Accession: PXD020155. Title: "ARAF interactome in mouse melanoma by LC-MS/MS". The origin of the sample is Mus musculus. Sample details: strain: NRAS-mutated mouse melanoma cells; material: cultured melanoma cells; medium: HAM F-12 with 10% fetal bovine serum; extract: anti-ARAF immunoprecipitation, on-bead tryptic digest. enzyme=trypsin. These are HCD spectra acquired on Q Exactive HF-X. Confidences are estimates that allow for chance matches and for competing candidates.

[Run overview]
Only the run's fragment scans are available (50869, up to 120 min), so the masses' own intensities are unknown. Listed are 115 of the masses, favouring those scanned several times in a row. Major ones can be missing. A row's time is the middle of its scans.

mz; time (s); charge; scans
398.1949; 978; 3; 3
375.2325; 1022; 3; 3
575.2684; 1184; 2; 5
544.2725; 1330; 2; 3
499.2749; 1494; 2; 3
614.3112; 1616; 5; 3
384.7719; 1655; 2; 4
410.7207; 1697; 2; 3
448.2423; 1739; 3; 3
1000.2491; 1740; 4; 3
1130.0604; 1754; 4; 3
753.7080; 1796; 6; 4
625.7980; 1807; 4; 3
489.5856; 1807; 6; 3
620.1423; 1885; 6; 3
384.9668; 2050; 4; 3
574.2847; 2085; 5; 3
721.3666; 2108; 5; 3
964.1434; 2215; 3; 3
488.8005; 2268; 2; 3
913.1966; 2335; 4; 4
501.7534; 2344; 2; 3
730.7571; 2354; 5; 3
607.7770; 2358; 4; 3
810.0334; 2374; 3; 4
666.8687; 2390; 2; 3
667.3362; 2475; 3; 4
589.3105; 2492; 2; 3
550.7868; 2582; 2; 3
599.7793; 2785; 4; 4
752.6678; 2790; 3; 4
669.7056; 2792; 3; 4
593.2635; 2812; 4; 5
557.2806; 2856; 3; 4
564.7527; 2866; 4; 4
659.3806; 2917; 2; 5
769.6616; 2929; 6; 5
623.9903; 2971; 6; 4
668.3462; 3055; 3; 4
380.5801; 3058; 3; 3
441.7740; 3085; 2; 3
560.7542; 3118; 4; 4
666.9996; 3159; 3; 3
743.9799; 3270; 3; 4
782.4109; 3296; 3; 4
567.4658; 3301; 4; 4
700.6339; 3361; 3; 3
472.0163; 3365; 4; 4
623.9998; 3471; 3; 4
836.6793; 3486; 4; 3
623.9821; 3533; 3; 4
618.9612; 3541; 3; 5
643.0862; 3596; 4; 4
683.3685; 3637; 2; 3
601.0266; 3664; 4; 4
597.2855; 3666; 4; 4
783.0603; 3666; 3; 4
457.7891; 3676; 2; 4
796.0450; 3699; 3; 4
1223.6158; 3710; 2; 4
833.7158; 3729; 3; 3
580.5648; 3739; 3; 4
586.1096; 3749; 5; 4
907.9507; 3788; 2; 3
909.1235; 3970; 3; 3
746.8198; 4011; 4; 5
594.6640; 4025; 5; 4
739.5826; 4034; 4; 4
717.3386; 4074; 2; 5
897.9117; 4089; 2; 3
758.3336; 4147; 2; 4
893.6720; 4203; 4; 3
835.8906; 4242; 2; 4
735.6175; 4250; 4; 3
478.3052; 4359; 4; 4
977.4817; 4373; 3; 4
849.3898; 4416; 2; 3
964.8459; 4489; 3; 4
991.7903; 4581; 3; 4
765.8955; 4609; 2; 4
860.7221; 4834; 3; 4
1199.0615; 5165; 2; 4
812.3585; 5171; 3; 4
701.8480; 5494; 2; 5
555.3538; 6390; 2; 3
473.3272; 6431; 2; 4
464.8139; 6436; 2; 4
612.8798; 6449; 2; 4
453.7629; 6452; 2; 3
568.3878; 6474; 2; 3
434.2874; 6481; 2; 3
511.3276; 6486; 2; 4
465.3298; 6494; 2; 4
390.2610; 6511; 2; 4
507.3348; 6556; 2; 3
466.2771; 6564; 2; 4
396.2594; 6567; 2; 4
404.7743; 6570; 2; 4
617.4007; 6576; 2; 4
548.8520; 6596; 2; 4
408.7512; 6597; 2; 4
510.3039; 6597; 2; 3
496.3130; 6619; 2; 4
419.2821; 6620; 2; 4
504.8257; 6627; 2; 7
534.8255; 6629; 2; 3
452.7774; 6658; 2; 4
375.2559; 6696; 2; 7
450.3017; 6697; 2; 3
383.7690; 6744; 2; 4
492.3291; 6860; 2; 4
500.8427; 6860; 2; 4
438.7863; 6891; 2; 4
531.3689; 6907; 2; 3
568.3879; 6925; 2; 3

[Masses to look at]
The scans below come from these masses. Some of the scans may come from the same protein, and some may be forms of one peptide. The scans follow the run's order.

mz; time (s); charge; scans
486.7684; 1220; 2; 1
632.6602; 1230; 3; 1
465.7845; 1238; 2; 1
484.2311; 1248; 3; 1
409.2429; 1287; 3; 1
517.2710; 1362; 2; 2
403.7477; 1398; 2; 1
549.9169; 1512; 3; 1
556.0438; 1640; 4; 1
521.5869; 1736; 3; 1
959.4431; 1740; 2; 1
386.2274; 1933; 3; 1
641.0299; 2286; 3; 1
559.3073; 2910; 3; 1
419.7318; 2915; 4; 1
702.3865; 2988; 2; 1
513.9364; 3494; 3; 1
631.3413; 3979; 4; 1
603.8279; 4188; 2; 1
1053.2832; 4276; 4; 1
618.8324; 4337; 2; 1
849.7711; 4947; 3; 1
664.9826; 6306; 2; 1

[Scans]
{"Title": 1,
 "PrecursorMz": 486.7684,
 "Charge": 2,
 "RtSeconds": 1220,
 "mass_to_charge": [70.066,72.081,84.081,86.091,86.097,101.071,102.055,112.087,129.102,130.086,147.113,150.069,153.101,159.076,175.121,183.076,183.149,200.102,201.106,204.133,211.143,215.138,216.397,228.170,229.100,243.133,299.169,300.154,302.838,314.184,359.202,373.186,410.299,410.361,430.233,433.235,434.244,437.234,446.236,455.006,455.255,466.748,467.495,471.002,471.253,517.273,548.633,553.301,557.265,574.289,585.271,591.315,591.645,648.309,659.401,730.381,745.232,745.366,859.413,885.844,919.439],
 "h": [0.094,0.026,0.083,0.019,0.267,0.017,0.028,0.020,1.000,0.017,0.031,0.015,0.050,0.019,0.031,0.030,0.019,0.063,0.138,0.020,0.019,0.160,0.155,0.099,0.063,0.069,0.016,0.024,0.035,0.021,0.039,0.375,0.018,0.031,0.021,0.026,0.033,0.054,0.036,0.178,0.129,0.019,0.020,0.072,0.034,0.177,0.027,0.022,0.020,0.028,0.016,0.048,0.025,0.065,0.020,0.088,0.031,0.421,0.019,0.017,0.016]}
What each peak is:
175.121 → y1 +R
359.202 → y3 +PS
517.273 → y5 +SA
648.309 → y6 +M
745.366 → y7 +P
373.186 → y7^2+
437.234 → y8^2+ +K
228.170 → b2 +VK
211.143 → b2-17
70.066 → imm P
72.081 → imm V
84.081 → imm K-17
112.087 → imm R-17
Peptide call: VKPMSAPSR
Match confidence: firm, 99%
Could also be: n/a
From: Microtubule-associated protein 4 (Map4, P27546)

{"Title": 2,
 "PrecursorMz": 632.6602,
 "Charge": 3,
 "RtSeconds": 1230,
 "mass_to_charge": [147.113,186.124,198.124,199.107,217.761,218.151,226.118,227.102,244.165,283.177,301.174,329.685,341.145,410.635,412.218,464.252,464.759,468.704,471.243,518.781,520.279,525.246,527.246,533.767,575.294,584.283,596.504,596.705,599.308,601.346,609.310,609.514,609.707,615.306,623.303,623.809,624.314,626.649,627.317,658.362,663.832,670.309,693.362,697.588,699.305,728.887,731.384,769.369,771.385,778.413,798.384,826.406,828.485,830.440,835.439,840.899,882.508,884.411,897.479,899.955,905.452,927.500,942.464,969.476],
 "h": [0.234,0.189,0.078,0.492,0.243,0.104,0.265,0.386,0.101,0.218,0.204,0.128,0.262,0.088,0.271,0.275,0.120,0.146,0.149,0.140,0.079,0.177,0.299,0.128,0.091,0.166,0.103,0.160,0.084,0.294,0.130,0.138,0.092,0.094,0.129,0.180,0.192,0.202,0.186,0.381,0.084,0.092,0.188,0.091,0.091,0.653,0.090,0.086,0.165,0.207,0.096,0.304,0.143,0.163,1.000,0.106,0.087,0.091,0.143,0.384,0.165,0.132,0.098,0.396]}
What each peak is:
147.113 → y1 +K
601.346 → y6
301.174 → y6^2+
658.362 → y7 +G
329.685 → y7^2+
830.440 → y9 +TA
927.500 → y10 +P
464.252 → y10^2+
693.362 → y15^2+
728.887 → y16^2+ +A
778.413 → y17^2+ +V
835.439 → y18^2+ +N
899.955 → y19^2+ +E
227.102 → b2 +PE
341.145 → b3 +N
969.476 → b10
533.767 → b11^2+ +P
584.283 → b12^2+ +T
186.124 → y2-18
525.246 → b11-17^2+
199.107 → a2
626.649 → precursor-18^3+
226.118 → internal-GAP
Peptide call: PENVASRSGAPTAGPGSRGK
Match confidence: firm, 99%
Could also be: n/a
From: T-complex protein 1 subunit delta (Cct4, P80315)

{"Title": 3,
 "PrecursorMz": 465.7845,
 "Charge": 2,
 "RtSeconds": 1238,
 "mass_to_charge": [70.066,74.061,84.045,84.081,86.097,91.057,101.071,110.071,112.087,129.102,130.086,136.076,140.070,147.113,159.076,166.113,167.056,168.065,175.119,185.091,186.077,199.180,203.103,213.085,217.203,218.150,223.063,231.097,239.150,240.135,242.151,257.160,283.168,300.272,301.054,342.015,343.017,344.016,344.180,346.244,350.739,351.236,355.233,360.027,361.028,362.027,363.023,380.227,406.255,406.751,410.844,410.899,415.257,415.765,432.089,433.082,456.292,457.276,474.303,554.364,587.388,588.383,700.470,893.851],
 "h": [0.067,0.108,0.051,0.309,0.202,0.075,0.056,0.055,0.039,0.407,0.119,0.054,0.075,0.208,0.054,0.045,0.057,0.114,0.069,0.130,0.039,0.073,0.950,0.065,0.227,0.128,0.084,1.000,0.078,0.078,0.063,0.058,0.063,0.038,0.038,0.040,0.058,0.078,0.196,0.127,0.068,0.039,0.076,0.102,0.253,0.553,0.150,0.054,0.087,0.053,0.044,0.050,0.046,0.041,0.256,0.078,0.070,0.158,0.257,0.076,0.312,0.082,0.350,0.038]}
What each peak is:
147.113 → y1 +K
218.150 → y2 +A
346.244 → y3 +K
474.303 → y4 +Q
587.388 → y5 +I
700.470 → y6 +L
350.739 → y6^2+
415.257 → y7^2+ +E
231.097 → b2 +TE
344.180 → b3 +L
129.102 → y1-18
130.086 → y1-17
456.292 → y4-18
406.255 → y7-18^2+
406.751 → y7-17^2+
213.085 → b2-18
74.061 → a1
203.103 → a2
242.151 → internal-IQ
257.160 → internal-QK
355.233 → internal-LIQ
84.045 → imm E-18
84.081 → imm K-17
86.097 → imm L/I
101.071 → imm Q
Peptide call: TELIQKAK
Match confidence: firm, 99%
Could also be: n/a
From: 14-3-3 protein theta (Ywhaq, P68254)

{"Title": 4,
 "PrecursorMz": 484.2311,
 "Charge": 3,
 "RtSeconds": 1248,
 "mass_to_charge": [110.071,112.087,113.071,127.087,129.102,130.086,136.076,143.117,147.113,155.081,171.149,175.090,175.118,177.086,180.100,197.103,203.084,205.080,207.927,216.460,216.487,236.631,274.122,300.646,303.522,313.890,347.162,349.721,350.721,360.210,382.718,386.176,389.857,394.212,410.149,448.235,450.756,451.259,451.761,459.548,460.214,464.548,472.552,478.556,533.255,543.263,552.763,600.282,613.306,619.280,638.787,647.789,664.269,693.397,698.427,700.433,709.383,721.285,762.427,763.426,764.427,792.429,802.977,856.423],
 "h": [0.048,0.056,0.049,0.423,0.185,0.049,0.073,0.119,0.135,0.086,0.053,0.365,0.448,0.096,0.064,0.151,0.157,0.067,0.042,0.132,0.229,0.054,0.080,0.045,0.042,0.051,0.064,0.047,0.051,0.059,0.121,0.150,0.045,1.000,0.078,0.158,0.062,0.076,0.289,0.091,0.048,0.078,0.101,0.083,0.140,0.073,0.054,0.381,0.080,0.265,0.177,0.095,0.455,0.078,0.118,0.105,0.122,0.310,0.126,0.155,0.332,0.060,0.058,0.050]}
What each peak is:
175.118 → y1 +R
347.162 → y3 +GD
394.212 → y8^2+
533.255 → y10^2+ +YD
619.280 → y12^2+ +GD
386.176 → b4
664.269 → b6 +YD
721.285 → b7 +G
552.763 → b11^2+
638.787 → b13^2+ +GD
543.263 → y5-17
600.282 → y6-17
300.646 → y6-17^2+
197.103 → b2-17
478.556 → precursor-17^3+
112.087 → imm R-17
136.076 → imm Y
Peptide call: GRGDYDGIGGRGDR
Match confidence: good, 90%
Could also be: n/a
From: ATP-dependent RNA helicase DDX3X (Ddx3x, Q62167)

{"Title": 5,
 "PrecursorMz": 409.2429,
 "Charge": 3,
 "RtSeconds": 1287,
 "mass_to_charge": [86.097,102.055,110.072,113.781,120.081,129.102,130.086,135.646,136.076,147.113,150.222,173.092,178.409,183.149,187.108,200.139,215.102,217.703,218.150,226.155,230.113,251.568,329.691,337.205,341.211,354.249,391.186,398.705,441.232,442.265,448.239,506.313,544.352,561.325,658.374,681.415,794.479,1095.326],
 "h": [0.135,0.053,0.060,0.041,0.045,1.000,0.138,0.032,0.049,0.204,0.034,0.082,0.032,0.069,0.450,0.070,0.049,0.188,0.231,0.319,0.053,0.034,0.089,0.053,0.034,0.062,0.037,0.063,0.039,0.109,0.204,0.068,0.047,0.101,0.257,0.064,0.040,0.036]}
What each peak is:
147.113 → y1 +K
218.150 → y2 +A
448.239 → y4 +TE
561.325 → y5 +I
658.374 → y6 +P
329.691 → y6^2+
442.265 → y8^2+ +PK
506.313 → y9^2+ +K
215.102 → b2 +DV
129.102 → y1-18
130.086 → y1-17
200.139 → y2-18
187.108 → a2
226.155 → internal-KP
354.249 → internal-KPK
441.232 → internal-PITE
86.097 → imm L/I
102.055 → imm E
Peptide call: DVKPKPITEAK
Match confidence: firm, 99%
Could also be: n/a
From: Microtubule-associated protein 4 (Map4, P27546)

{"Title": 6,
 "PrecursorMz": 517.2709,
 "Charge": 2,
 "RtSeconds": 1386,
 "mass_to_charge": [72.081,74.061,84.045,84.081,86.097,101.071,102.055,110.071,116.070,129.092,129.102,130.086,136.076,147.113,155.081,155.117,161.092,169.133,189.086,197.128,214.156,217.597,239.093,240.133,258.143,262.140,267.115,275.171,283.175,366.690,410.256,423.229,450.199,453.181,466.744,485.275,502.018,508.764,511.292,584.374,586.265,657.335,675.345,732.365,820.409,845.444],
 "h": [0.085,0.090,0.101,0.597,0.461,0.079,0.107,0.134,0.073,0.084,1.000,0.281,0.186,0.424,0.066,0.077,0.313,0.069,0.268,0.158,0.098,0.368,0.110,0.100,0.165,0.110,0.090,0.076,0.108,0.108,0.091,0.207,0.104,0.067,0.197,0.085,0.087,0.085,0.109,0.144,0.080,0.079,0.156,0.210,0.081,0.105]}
What each peak is:
147.113 → y1 +K
262.140 → y2 +D
450.199 → y4 +GM
675.345 → y6 +PK
732.365 → y7 +G
366.690 → y7^2+
845.444 → y8 +L
423.229 → y8^2+
466.744 → y9^2+ +S
189.086 → b2 +TS
129.102 → y1-18
130.086 → y1-17
657.335 → y6-18
74.061 → a1
161.092 → a2
155.081 → internal-GP
240.133 → internal-SLG-18
258.143 → internal-SLG
283.175 → internal-GPK
84.081 → imm K-17
86.097 → imm L/I
Peptide call: TSLGPKGMDK
Match confidence: good, 95%
Could also be: n/a
From: T-complex protein 1 subunit delta (Cct4, P80315)

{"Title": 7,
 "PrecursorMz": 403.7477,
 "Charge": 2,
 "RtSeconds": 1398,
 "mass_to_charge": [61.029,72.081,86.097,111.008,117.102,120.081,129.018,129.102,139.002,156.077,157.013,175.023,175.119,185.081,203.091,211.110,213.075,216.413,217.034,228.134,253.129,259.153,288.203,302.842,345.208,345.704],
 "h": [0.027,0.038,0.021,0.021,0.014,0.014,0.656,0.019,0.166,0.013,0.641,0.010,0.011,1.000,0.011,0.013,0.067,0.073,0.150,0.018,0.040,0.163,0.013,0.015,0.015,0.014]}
What each peak is:
175.119 → y1 +R
288.203 → y2 +L
228.134 → b2 +LN
211.110 → b2-17
86.097 → imm L/I
Peptide call: LNPPPLR
Match confidence: good, 90%
Could also be: n/a
From: Predicted gene, OTTMUSG00000002038 (Gm11541, Q8C4D8)

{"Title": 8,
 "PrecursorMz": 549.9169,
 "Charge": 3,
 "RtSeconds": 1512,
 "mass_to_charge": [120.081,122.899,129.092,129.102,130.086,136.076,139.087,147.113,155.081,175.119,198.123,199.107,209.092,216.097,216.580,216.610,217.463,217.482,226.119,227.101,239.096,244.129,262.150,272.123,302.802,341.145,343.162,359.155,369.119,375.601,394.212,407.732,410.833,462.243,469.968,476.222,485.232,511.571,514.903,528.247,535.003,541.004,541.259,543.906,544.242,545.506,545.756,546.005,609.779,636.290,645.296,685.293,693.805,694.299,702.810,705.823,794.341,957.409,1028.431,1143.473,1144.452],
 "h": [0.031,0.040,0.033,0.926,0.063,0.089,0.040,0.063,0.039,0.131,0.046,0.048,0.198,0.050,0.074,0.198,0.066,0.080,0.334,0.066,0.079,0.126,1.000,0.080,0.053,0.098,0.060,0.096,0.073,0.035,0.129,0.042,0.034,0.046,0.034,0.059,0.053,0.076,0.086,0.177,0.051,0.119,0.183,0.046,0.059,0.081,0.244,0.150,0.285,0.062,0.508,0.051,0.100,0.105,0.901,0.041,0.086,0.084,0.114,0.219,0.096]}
What each peak is:
175.119 → y1 +R
262.150 → y2 +S
528.247 → y10^2+
609.779 → y11^2+ +Y
645.296 → y12^2+ +A
702.810 → y13^2+ +D
511.571 → y14^3+ +K
244.129 → b2 +DK
359.155 → b3 +D
636.290 → b12^2+
693.805 → b13^2+ +D
209.092 → y4-17^2+
476.222 → y9-17^2+
694.299 → y13-17^2+
226.119 → b2-18
227.101 → b2-17
341.145 → b3-18
544.242 → precursor-17^3+
120.081 → imm F
136.076 → imm Y
Peptide call: DKDAYSSFGSRGDSR
Match confidence: firm, 99%
Could also be: n/a
From: ATP-dependent RNA helicase DDX3X (Ddx3x, Q62167)

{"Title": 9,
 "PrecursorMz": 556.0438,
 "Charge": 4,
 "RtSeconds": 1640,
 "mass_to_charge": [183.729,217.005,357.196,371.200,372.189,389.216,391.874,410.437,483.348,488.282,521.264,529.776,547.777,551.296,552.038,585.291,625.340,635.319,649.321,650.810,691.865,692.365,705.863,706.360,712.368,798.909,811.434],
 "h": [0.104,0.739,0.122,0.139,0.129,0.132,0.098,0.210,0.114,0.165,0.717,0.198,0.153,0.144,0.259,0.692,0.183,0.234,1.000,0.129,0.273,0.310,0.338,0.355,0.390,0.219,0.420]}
What each peak is:
389.216 → y3 +QNK
488.282 → y4 +V
625.340 → y5 +H
712.368 → y6 +S
811.434 → y7 +V
521.264 → b9^2+
585.291 → b10^2+ +Q
649.321 → b11^2+ +Q
705.863 → b12^2+ +I
798.909 → b14^2+ +VS
692.365 → b18^3+
371.200 → y3-18
372.189 → y3-17
706.360 → b12^2+ iso1
Peptide call: RQGNERQTAQQIVSHVQNK
Match confidence: firm, 99%
Could also be: n/a
From: Constitutive coactivator of PPAR-gamma-like protein 1 (FAM120A, Q6A0A9)

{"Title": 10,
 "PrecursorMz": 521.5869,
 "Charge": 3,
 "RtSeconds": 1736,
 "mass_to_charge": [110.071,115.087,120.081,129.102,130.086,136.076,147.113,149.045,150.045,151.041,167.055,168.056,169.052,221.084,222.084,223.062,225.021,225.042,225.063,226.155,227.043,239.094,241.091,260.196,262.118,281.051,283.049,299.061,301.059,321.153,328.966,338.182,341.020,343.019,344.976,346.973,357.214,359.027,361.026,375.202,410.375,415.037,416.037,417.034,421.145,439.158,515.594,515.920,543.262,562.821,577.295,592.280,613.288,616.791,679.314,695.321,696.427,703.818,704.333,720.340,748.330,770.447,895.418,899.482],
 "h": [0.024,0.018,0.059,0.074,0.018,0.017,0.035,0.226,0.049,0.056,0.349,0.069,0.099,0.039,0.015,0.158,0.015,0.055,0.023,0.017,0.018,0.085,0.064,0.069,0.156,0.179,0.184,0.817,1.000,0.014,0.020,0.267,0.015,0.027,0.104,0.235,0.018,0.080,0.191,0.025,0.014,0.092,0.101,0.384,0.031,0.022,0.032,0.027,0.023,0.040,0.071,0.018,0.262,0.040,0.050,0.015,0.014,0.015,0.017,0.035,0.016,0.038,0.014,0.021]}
What each peak is:
338.182 → y2 +YR
543.262 → y10^2+
616.791 → y11^2+ +F
679.314 → b7
613.288 → b12^2+
321.153 → y2-17
592.280 → y4-17
720.340 → y6-17
120.081 → imm F
136.076 → imm Y
Peptide call: SSRFSGGFGARDYR
Match confidence: good, 90%
Could also be: n/a
From: ATP-dependent RNA helicase DDX3X (Ddx3x, Q62167)

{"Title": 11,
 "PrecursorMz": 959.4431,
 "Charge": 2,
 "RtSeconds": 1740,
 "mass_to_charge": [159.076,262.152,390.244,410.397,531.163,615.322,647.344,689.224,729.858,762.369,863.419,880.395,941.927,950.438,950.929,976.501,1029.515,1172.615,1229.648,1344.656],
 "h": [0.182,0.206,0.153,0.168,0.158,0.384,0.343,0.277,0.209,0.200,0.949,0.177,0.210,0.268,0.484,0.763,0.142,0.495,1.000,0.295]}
What each peak is:
262.152 → y2 +SR
390.244 → y3 +K
647.344 → y5 +EQ
762.369 → y6 +D
863.419 → y7 +T
976.501 → y8 +L
1172.615 → y10 +PV
1229.648 → y11 +G
615.322 → y11^2+
1344.656 → y12 +D
729.858 → y13^2+ +N
880.395 → y16^2+ +GED
159.076 → b2 +SA
689.224 → b7
950.438 → precursor-18^2+
950.929 → precursor-17^2+
Peptide call: SAGEDNDGPVLTDEQKSR
Match confidence: firm, 99%
Could also be: n/a
From: ADP-ribosylation factor-like protein 6-interacting protein 4 (Arl6ip4, Q9JM93)

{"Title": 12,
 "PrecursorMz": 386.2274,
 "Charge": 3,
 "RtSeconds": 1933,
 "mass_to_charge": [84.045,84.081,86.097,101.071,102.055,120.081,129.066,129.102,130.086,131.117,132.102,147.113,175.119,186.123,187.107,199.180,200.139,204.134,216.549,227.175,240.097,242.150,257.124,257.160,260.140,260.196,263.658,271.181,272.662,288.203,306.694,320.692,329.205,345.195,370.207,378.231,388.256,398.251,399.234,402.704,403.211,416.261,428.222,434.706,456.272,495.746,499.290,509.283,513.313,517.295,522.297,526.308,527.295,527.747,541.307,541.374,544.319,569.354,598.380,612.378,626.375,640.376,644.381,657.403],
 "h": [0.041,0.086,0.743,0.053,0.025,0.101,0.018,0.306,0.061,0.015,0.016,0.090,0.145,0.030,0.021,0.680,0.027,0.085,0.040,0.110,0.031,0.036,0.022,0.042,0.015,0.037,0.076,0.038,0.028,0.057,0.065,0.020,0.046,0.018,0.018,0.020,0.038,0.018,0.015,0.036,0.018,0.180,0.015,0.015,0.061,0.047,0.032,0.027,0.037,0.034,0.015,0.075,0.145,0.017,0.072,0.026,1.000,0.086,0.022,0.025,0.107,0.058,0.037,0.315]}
What each peak is:
147.113 → y1 +K
260.196 → y2 +L
517.295 → y4 +QE
522.297 → y8^2+
398.251 → b3 +IRQ
527.295 → b4 +E
640.376 → b5 +I
320.692 → b5^2+
129.102 → y1-18
130.086 → y1-17
499.290 → y4-18
612.378 → y5-18
306.694 → y5-18^2+
509.283 → b4-18
84.045 → imm E-18
84.081 → imm K-17
86.097 → imm L/I
101.071 → imm Q
102.055 → imm E
Peptide call: IRQEIQELK
Match confidence: tentative, 50%
Could also be: RIQELEAVAK - speculative, 35%
Different peptides fit this precursor.

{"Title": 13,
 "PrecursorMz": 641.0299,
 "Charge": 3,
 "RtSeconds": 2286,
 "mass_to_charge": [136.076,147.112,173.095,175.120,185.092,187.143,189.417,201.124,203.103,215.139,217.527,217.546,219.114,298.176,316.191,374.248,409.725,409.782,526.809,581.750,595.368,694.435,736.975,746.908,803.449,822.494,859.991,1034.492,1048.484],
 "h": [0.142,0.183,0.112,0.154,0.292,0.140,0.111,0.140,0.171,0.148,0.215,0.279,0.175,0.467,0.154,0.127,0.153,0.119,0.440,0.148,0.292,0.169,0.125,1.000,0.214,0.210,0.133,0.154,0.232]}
What each peak is:
147.112 → y1 +K
746.908 → y14^2+
803.449 → y15^2+ +L
859.991 → y16^2+ +L
203.103 → b2 +TT
316.191 → b3 +L
185.092 → b2-18
298.176 → b3-18
187.143 → internal-TL-28
201.124 → internal-IS
215.139 → internal-TL
Peptide call: TTLLPDSSPSRKPPPISK
Match confidence: tentative, 60%
Could also be: n/a
From: NHS-like protein 1 (Nhsl1, Q8CAF4), if the peptide is right

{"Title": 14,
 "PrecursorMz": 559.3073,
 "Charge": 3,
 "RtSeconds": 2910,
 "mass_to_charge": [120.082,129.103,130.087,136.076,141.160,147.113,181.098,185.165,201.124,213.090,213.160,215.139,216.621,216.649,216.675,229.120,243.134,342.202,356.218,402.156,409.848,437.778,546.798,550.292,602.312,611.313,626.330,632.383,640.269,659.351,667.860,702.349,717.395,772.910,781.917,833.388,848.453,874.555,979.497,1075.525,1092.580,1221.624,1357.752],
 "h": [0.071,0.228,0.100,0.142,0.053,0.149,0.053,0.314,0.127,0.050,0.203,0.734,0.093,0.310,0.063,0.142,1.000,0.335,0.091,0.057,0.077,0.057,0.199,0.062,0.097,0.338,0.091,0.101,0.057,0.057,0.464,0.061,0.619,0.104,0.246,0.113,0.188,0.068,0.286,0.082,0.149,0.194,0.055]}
What each peak is:
147.113 → y1 +K
632.383 → y6
848.453 → y8 +TD
979.497 → y9 +M
1092.580 → y10 +I
546.798 → y10^2+
1221.624 → y11 +E
611.313 → y11^2+
667.860 → y12^2+ +I
717.395 → y13^2+ +V
781.917 → y14^2+ +E
243.134 → b2 +IE
342.202 → b3 +V
129.103 → y1-18
130.087 → y1-17
602.312 → y11-18^2+
659.351 → y12-17^2+
772.910 → y14-18^2+
215.139 → a2
185.165 → internal-VI-28
201.124 → internal-EV-28
213.160 → internal-VI
229.120 → internal-EV
356.218 → internal-IEI
Peptide call: IEVIEIMTDRGSGKK
Match confidence: firm, 99%
Could also be: n/a
From: Heterogeneous nuclear ribonucleoprotein A1 (Hnrnpa1, P49312)

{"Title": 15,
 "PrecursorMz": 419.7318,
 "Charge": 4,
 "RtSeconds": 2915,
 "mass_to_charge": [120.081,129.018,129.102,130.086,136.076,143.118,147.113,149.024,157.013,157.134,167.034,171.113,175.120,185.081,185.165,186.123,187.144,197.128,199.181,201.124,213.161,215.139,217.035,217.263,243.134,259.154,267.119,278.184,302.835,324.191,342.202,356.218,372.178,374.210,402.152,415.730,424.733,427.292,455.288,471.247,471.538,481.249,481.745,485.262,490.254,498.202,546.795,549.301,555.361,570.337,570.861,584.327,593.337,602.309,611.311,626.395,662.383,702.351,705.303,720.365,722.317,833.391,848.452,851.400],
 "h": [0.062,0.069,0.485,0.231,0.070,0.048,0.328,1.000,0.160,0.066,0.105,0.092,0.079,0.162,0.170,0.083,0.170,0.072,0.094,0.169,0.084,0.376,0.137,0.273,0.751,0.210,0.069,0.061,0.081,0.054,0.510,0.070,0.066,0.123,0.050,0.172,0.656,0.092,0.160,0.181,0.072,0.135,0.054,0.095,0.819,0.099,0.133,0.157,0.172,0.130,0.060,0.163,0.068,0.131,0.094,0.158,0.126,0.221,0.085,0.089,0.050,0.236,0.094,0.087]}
The same neutral mass as scan 14, in a different charge state and at about the same time. Recurring here: scan 14's b2, b3, y1, y8, y10^2+ and y11^2+.
What each peak is:
147.113 → y1 +K
374.210 → y7^2+
848.452 → y8 +T
424.733 → y8^2+
490.254 → y9^2+ +M
546.795 → y10^2+ +I
611.311 → y11^2+ +E
243.134 → b2 +IE
342.202 → b3 +V
455.288 → b4 +I
584.327 → b5 +E
129.102 → y1-18
130.086 → y1-17
415.730 → y8-18^2+
481.249 → y9-18^2+
481.745 → y9-17^2+
602.309 → y11-18^2+
324.191 → b3-18
215.139 → a2
427.292 → a4
185.165 → internal-VI-28
186.123 → internal-GK
213.161 → internal-VI
356.218 → internal-IEI
471.247 → internal-EVIE
Peptide call: IEVIEIMTDRGSGKK
Match confidence: firm, 99%
Could also be: n/a
From: Heterogeneous nuclear ribonucleoprotein A1 (Hnrnpa1, P49312)

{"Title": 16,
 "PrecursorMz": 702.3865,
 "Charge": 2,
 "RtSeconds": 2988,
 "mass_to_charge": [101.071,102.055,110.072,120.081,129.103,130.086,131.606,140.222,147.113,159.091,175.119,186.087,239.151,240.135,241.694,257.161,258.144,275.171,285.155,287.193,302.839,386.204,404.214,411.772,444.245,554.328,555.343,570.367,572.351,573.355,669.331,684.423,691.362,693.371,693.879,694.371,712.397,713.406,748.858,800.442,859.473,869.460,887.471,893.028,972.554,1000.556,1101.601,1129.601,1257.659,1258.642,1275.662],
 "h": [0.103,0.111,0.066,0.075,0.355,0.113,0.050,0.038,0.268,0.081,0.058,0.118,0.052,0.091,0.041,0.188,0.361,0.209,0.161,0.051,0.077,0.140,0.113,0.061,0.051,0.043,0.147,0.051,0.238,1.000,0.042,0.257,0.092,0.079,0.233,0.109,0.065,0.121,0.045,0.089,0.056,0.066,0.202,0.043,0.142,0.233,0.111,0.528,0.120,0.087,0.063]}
What each peak is:
147.113 → y1 +K
275.171 → y2 +Q
404.214 → y3 +E
691.362 → y6 +SSI
713.406 → b6
800.442 → b7 +S
887.471 → b8 +S
444.245 → b8^2+
1000.556 → b9 +I
1129.601 → b10 +E
1257.659 → b11 +Q
129.103 → y1-18
130.086 → y1-17
257.161 → y2-18
258.144 → y2-17
386.204 → y3-18
869.460 → b8-18
859.473 → a8
1101.601 → a10
693.879 → precursor-17^2+
555.343 → internal-WRVI
101.071 → imm Q
102.055 → imm E
159.091 → imm W
Peptide call: SAWRVISSIEQK
Match confidence: firm, 99%
Could also be: n/a
From: 14-3-3 protein theta (Ywhaq, P68254)

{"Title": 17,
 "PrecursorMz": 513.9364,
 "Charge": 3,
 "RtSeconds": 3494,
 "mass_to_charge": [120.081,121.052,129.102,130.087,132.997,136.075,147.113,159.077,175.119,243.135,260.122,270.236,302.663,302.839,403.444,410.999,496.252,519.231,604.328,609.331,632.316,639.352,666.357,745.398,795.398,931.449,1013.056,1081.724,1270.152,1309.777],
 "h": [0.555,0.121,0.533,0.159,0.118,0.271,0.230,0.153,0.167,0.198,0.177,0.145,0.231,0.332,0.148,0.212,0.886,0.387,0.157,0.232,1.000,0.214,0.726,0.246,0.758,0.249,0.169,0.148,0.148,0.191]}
What each peak is:
175.119 → y1 +R
496.252 → y4 +SFS
609.331 → y5 +L
666.357 → y6 +G
795.398 → y7 +E
519.231 → b4
260.122 → b4^2+
632.316 → b5 +I
745.398 → b6 +L
931.449 → b8 +EG
243.135 → internal-LE
120.081 → imm F
Peptide call: M(+15.99)RQSILEGLSFSR
Match confidence: firm, 99%
Could also be: n/a
From: Constitutive coactivator of PPAR-gamma-like protein 1 (FAM120A, Q6A0A9)

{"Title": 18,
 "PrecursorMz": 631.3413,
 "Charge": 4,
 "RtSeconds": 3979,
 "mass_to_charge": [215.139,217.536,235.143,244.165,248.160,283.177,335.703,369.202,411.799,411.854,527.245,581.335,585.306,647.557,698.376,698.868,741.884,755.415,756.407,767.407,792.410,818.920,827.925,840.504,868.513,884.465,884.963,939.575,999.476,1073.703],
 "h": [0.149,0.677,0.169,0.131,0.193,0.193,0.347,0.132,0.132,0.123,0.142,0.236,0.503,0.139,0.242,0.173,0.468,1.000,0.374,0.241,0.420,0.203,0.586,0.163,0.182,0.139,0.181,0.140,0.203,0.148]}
What each peak is:
248.160 → y2 +TK
698.376 → y11^2+
741.884 → y12^2+ +S
792.410 → y13^2+ +T
827.925 → y14^2+ +A
884.465 → y15^2+ +L
585.306 → b6
755.415 → b8 +LG
868.513 → b9 +L
840.504 → y7-18
818.920 → y14-18^2+
369.202 → b8-18^2+
215.139 → internal-IT
884.963 → y15^2+ iso1
Peptide call: TGRVGNLGLATSFFNERNINITK
Match confidence: tentative, 45%
Could also be: TGRVGNLGLATSFFNERNLNITK - tentative, 45%
The I/L forms fit the peaks equally well.
From: ATP-dependent RNA helicase DDX3X (Ddx3x, Q62167) (or a close relative)

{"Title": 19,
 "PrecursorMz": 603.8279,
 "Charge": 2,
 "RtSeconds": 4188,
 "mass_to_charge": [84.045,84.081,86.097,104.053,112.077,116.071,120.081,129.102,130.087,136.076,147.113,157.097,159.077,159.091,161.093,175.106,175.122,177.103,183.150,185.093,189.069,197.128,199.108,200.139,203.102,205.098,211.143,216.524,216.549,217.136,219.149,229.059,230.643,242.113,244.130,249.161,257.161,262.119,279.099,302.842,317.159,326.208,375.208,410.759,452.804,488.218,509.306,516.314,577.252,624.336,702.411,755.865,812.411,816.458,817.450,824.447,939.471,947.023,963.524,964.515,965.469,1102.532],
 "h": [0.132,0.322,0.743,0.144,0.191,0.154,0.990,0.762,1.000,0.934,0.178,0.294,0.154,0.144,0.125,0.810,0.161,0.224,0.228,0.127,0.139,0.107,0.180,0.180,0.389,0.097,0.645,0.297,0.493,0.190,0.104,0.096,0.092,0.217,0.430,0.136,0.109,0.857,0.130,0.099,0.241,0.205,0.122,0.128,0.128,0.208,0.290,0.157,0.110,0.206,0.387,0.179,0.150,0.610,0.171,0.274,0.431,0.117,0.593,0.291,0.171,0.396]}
What each peak is:
175.122 → y1 +R
516.314 → y4 +ELV
702.411 → y6 +VS
816.458 → y7 +N
963.524 → y8 +F
244.130 → b3 +SGV
257.161 → y2-17
488.218 → b5-17
84.045 → imm E-18
86.097 → imm L/I
120.081 → imm F
Peptide call: SGVFNVSELVR
Match confidence: good, 85%
Could also be: n/a
From: Nuclear factor 1 B-type (Nfib, P97863)

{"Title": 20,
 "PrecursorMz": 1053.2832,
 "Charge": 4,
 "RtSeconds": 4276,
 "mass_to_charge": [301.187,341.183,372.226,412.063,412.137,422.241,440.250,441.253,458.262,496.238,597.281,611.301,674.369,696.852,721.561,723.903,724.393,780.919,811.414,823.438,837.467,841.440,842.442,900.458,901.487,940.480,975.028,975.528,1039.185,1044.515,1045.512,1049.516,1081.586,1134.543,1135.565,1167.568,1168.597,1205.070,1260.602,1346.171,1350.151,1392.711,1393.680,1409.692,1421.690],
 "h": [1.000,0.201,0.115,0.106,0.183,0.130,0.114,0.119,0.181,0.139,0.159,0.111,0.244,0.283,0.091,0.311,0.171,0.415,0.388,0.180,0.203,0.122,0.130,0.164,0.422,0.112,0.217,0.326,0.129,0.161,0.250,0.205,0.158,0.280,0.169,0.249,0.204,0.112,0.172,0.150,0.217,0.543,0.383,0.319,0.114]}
What each peak is:
496.238 → y4
597.281 → y5 +T
811.414 → y7 +TI
1167.568 → y10 +DQI
1392.711 → y12 +PQ
696.852 → y12^2+
1205.070 → y21^2+
674.369 → b12^2+
723.903 → b13^2+ +V
780.919 → b14^2+ +N
837.467 → b15^2+ +I
901.487 → b16^2+ +Q
975.028 → b17^2+ +F
1409.692 → b25^2+
1260.602 → y22-17^2+
975.528 → b17^2+ iso1
Peptide call: GAVITQIRLEHEVNIQFPDKDDGNQPQDQITITGYEK
Match confidence: good, 90%
Could also be: n/a
From: Vigilin (Hdlbp, Q8VDJ3)

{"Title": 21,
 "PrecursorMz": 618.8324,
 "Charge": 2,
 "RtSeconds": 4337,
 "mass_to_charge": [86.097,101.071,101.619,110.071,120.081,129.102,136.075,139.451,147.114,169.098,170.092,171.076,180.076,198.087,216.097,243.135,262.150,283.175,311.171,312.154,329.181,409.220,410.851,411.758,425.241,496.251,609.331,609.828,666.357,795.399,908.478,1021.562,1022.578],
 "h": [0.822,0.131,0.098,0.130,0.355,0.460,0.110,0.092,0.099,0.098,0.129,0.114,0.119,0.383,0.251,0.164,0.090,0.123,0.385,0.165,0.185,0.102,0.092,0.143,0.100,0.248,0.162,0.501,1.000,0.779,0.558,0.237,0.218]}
Against scan 17, the neutral mass is about 303.14 Da lighter. The peaks in common include scan 17's y4, y5, y6 and y7. Moved by the same mass: scan 17's b4 to 216.097 (b2 here), b5 to 329.181 (b3 here).
What each peak is:
262.150 → y2 +SR
409.220 → y3 +F
496.251 → y4 +S
609.331 → y5 +L
666.357 → y6 +G
795.399 → y7 +E
908.478 → y8 +L
1021.562 → y9 +I
216.097 → b2 +QS
329.181 → b3 +I
198.087 → b2-18
311.171 → b3-18
312.154 → b3-17
425.241 → b4-17
101.071 → a1
609.828 → precursor-18^2+
243.135 → internal-LE
86.097 → imm L/I
120.081 → imm F
Peptide call: QSILEGLSFSR
Match confidence: firm, 99%
Could also be: n/a
From: Constitutive coactivator of PPAR-gamma-like protein 1 (FAM120A, Q6A0A9)

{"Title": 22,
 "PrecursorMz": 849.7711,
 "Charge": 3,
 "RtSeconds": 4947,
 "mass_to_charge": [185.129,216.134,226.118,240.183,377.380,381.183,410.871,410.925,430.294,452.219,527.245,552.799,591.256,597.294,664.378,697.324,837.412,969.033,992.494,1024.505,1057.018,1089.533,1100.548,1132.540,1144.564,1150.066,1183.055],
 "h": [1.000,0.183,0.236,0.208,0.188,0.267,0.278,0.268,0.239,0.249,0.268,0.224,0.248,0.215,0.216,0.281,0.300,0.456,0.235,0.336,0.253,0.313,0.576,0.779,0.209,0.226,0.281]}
What each peak is:
381.183 → y3 +M(+15.99)SK
452.219 → y4 +A
664.378 → y6 +VI
837.412 → y14^2+
1024.505 → y17^2+ +NFI
1132.540 → y19^2+ +SE
185.129 → b2 +AL
216.134 → y2-18
597.294 → b6-17
Peptide call: ALVSENFIFSFRNTQEVIAM(+15.99)SK
Match confidence: good, 90%
Could also be: n/a
From: Interferon-induced very large GTPase 1 (Gvin1, Q80SU7)

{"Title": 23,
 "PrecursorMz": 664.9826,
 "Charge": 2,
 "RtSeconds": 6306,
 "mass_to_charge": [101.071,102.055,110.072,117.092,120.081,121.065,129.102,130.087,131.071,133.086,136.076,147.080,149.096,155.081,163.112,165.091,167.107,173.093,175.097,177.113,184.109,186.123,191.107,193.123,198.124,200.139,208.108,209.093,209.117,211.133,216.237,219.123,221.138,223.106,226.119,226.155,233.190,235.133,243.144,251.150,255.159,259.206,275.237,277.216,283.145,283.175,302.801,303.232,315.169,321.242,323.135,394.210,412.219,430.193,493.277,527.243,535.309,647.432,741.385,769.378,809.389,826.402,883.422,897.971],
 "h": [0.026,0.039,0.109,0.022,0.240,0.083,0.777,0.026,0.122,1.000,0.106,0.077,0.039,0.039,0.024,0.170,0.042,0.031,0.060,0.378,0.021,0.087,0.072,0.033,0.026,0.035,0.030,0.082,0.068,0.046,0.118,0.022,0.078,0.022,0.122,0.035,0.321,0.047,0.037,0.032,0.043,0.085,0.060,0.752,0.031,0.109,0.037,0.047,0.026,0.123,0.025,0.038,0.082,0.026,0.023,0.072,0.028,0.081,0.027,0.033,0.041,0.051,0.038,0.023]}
What each peak is: none
Peptide call: no peptide assigned

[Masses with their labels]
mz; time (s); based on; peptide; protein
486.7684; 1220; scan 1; VKPMSAPSR; Map4
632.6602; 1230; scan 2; PENVASRSGAPTAGPGSRGK; Cct4
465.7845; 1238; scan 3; TELIQKAK; Ywhaq
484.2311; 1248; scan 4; GRGDYDGIGGRGDR; Ddx3x
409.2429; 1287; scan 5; DVKPKPITEAK; Map4
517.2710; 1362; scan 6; TSLGPKGMDK; Cct4
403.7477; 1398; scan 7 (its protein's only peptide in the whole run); LNPPPLR; Predicted gene, OTTMUSG00000002038 (Q8C4D8) (rests on one peptide)
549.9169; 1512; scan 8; DKDAYSSFGSRGDSR; Ddx3x
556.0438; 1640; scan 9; RQGNERQTAQQIVSHVQNK; FAM120A
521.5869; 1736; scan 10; SSRFSGGFGARDYR; Ddx3x
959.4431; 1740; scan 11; SAGEDNDGPVLTDEQKSR; Arl6ip4
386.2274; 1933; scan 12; IRQEIQELK (uncertain); -
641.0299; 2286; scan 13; TTLLPDSSPSRKPPPISK (uncertain); Nhsl1, if the peptide is right
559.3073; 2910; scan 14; IEVIEIMTDRGSGKK; Hnrnpa1
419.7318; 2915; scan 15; IEVIEIMTDRGSGKK; Hnrnpa1
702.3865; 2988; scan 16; SAWRVISSIEQK; Ywhaq
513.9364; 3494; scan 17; M(+15.99)RQSILEGLSFSR; FAM120A
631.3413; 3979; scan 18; TGRVGNLGLATSFFNERNINITK (I or L uncertain); Ddx3x (or a close relative)
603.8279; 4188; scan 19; SGVFNVSELVR; Nfib
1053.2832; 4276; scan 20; GAVITQIRLEHEVNIQFPDKDDGNQPQDQITITGYEK; Hdlbp
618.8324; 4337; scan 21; QSILEGLSFSR; FAM120A
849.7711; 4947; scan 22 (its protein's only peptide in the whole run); ALVSENFIFSFRNTQEVIAM(+15.99)SK; Gvin1 (rests on one peptide)
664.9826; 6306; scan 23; unassigned; -

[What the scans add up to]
- Scans 1 and 5: 2 peptides of Microtubule-associated protein 4 (Map4, P27546). These scans cover residues 743-753 and 862-870 of its 1125 residues.
- Scans 2 and 6: 2 peptides of T-complex protein 1 subunit delta (Cct4, P80315). These scans cover residues 2-21 and 50-59 of its 539 residues.
- Scans 3 and 16: 2 peptides of 14-3-3 protein theta (Ywhaq, P68254). These scans cover residues 4-11 and 57-68 of its 245 residues.
- Scans 4, 8, 10 and 18: 4 peptides of ATP-dependent RNA helicase DDX3X (Ddx3x, Q62167). These scans cover residues 65-79, 100-113, 532-554 and 590-603 of its 662 residues. 1 of the peptides could also come from a close relative.
- Scans 9, 17 and 21: 3 peptides of Constitutive coactivator of PPAR-gamma-like protein 1 (FAM120A, Q6A0A9). These scans cover residues 111-129 and 836-848 of its 1112 residues.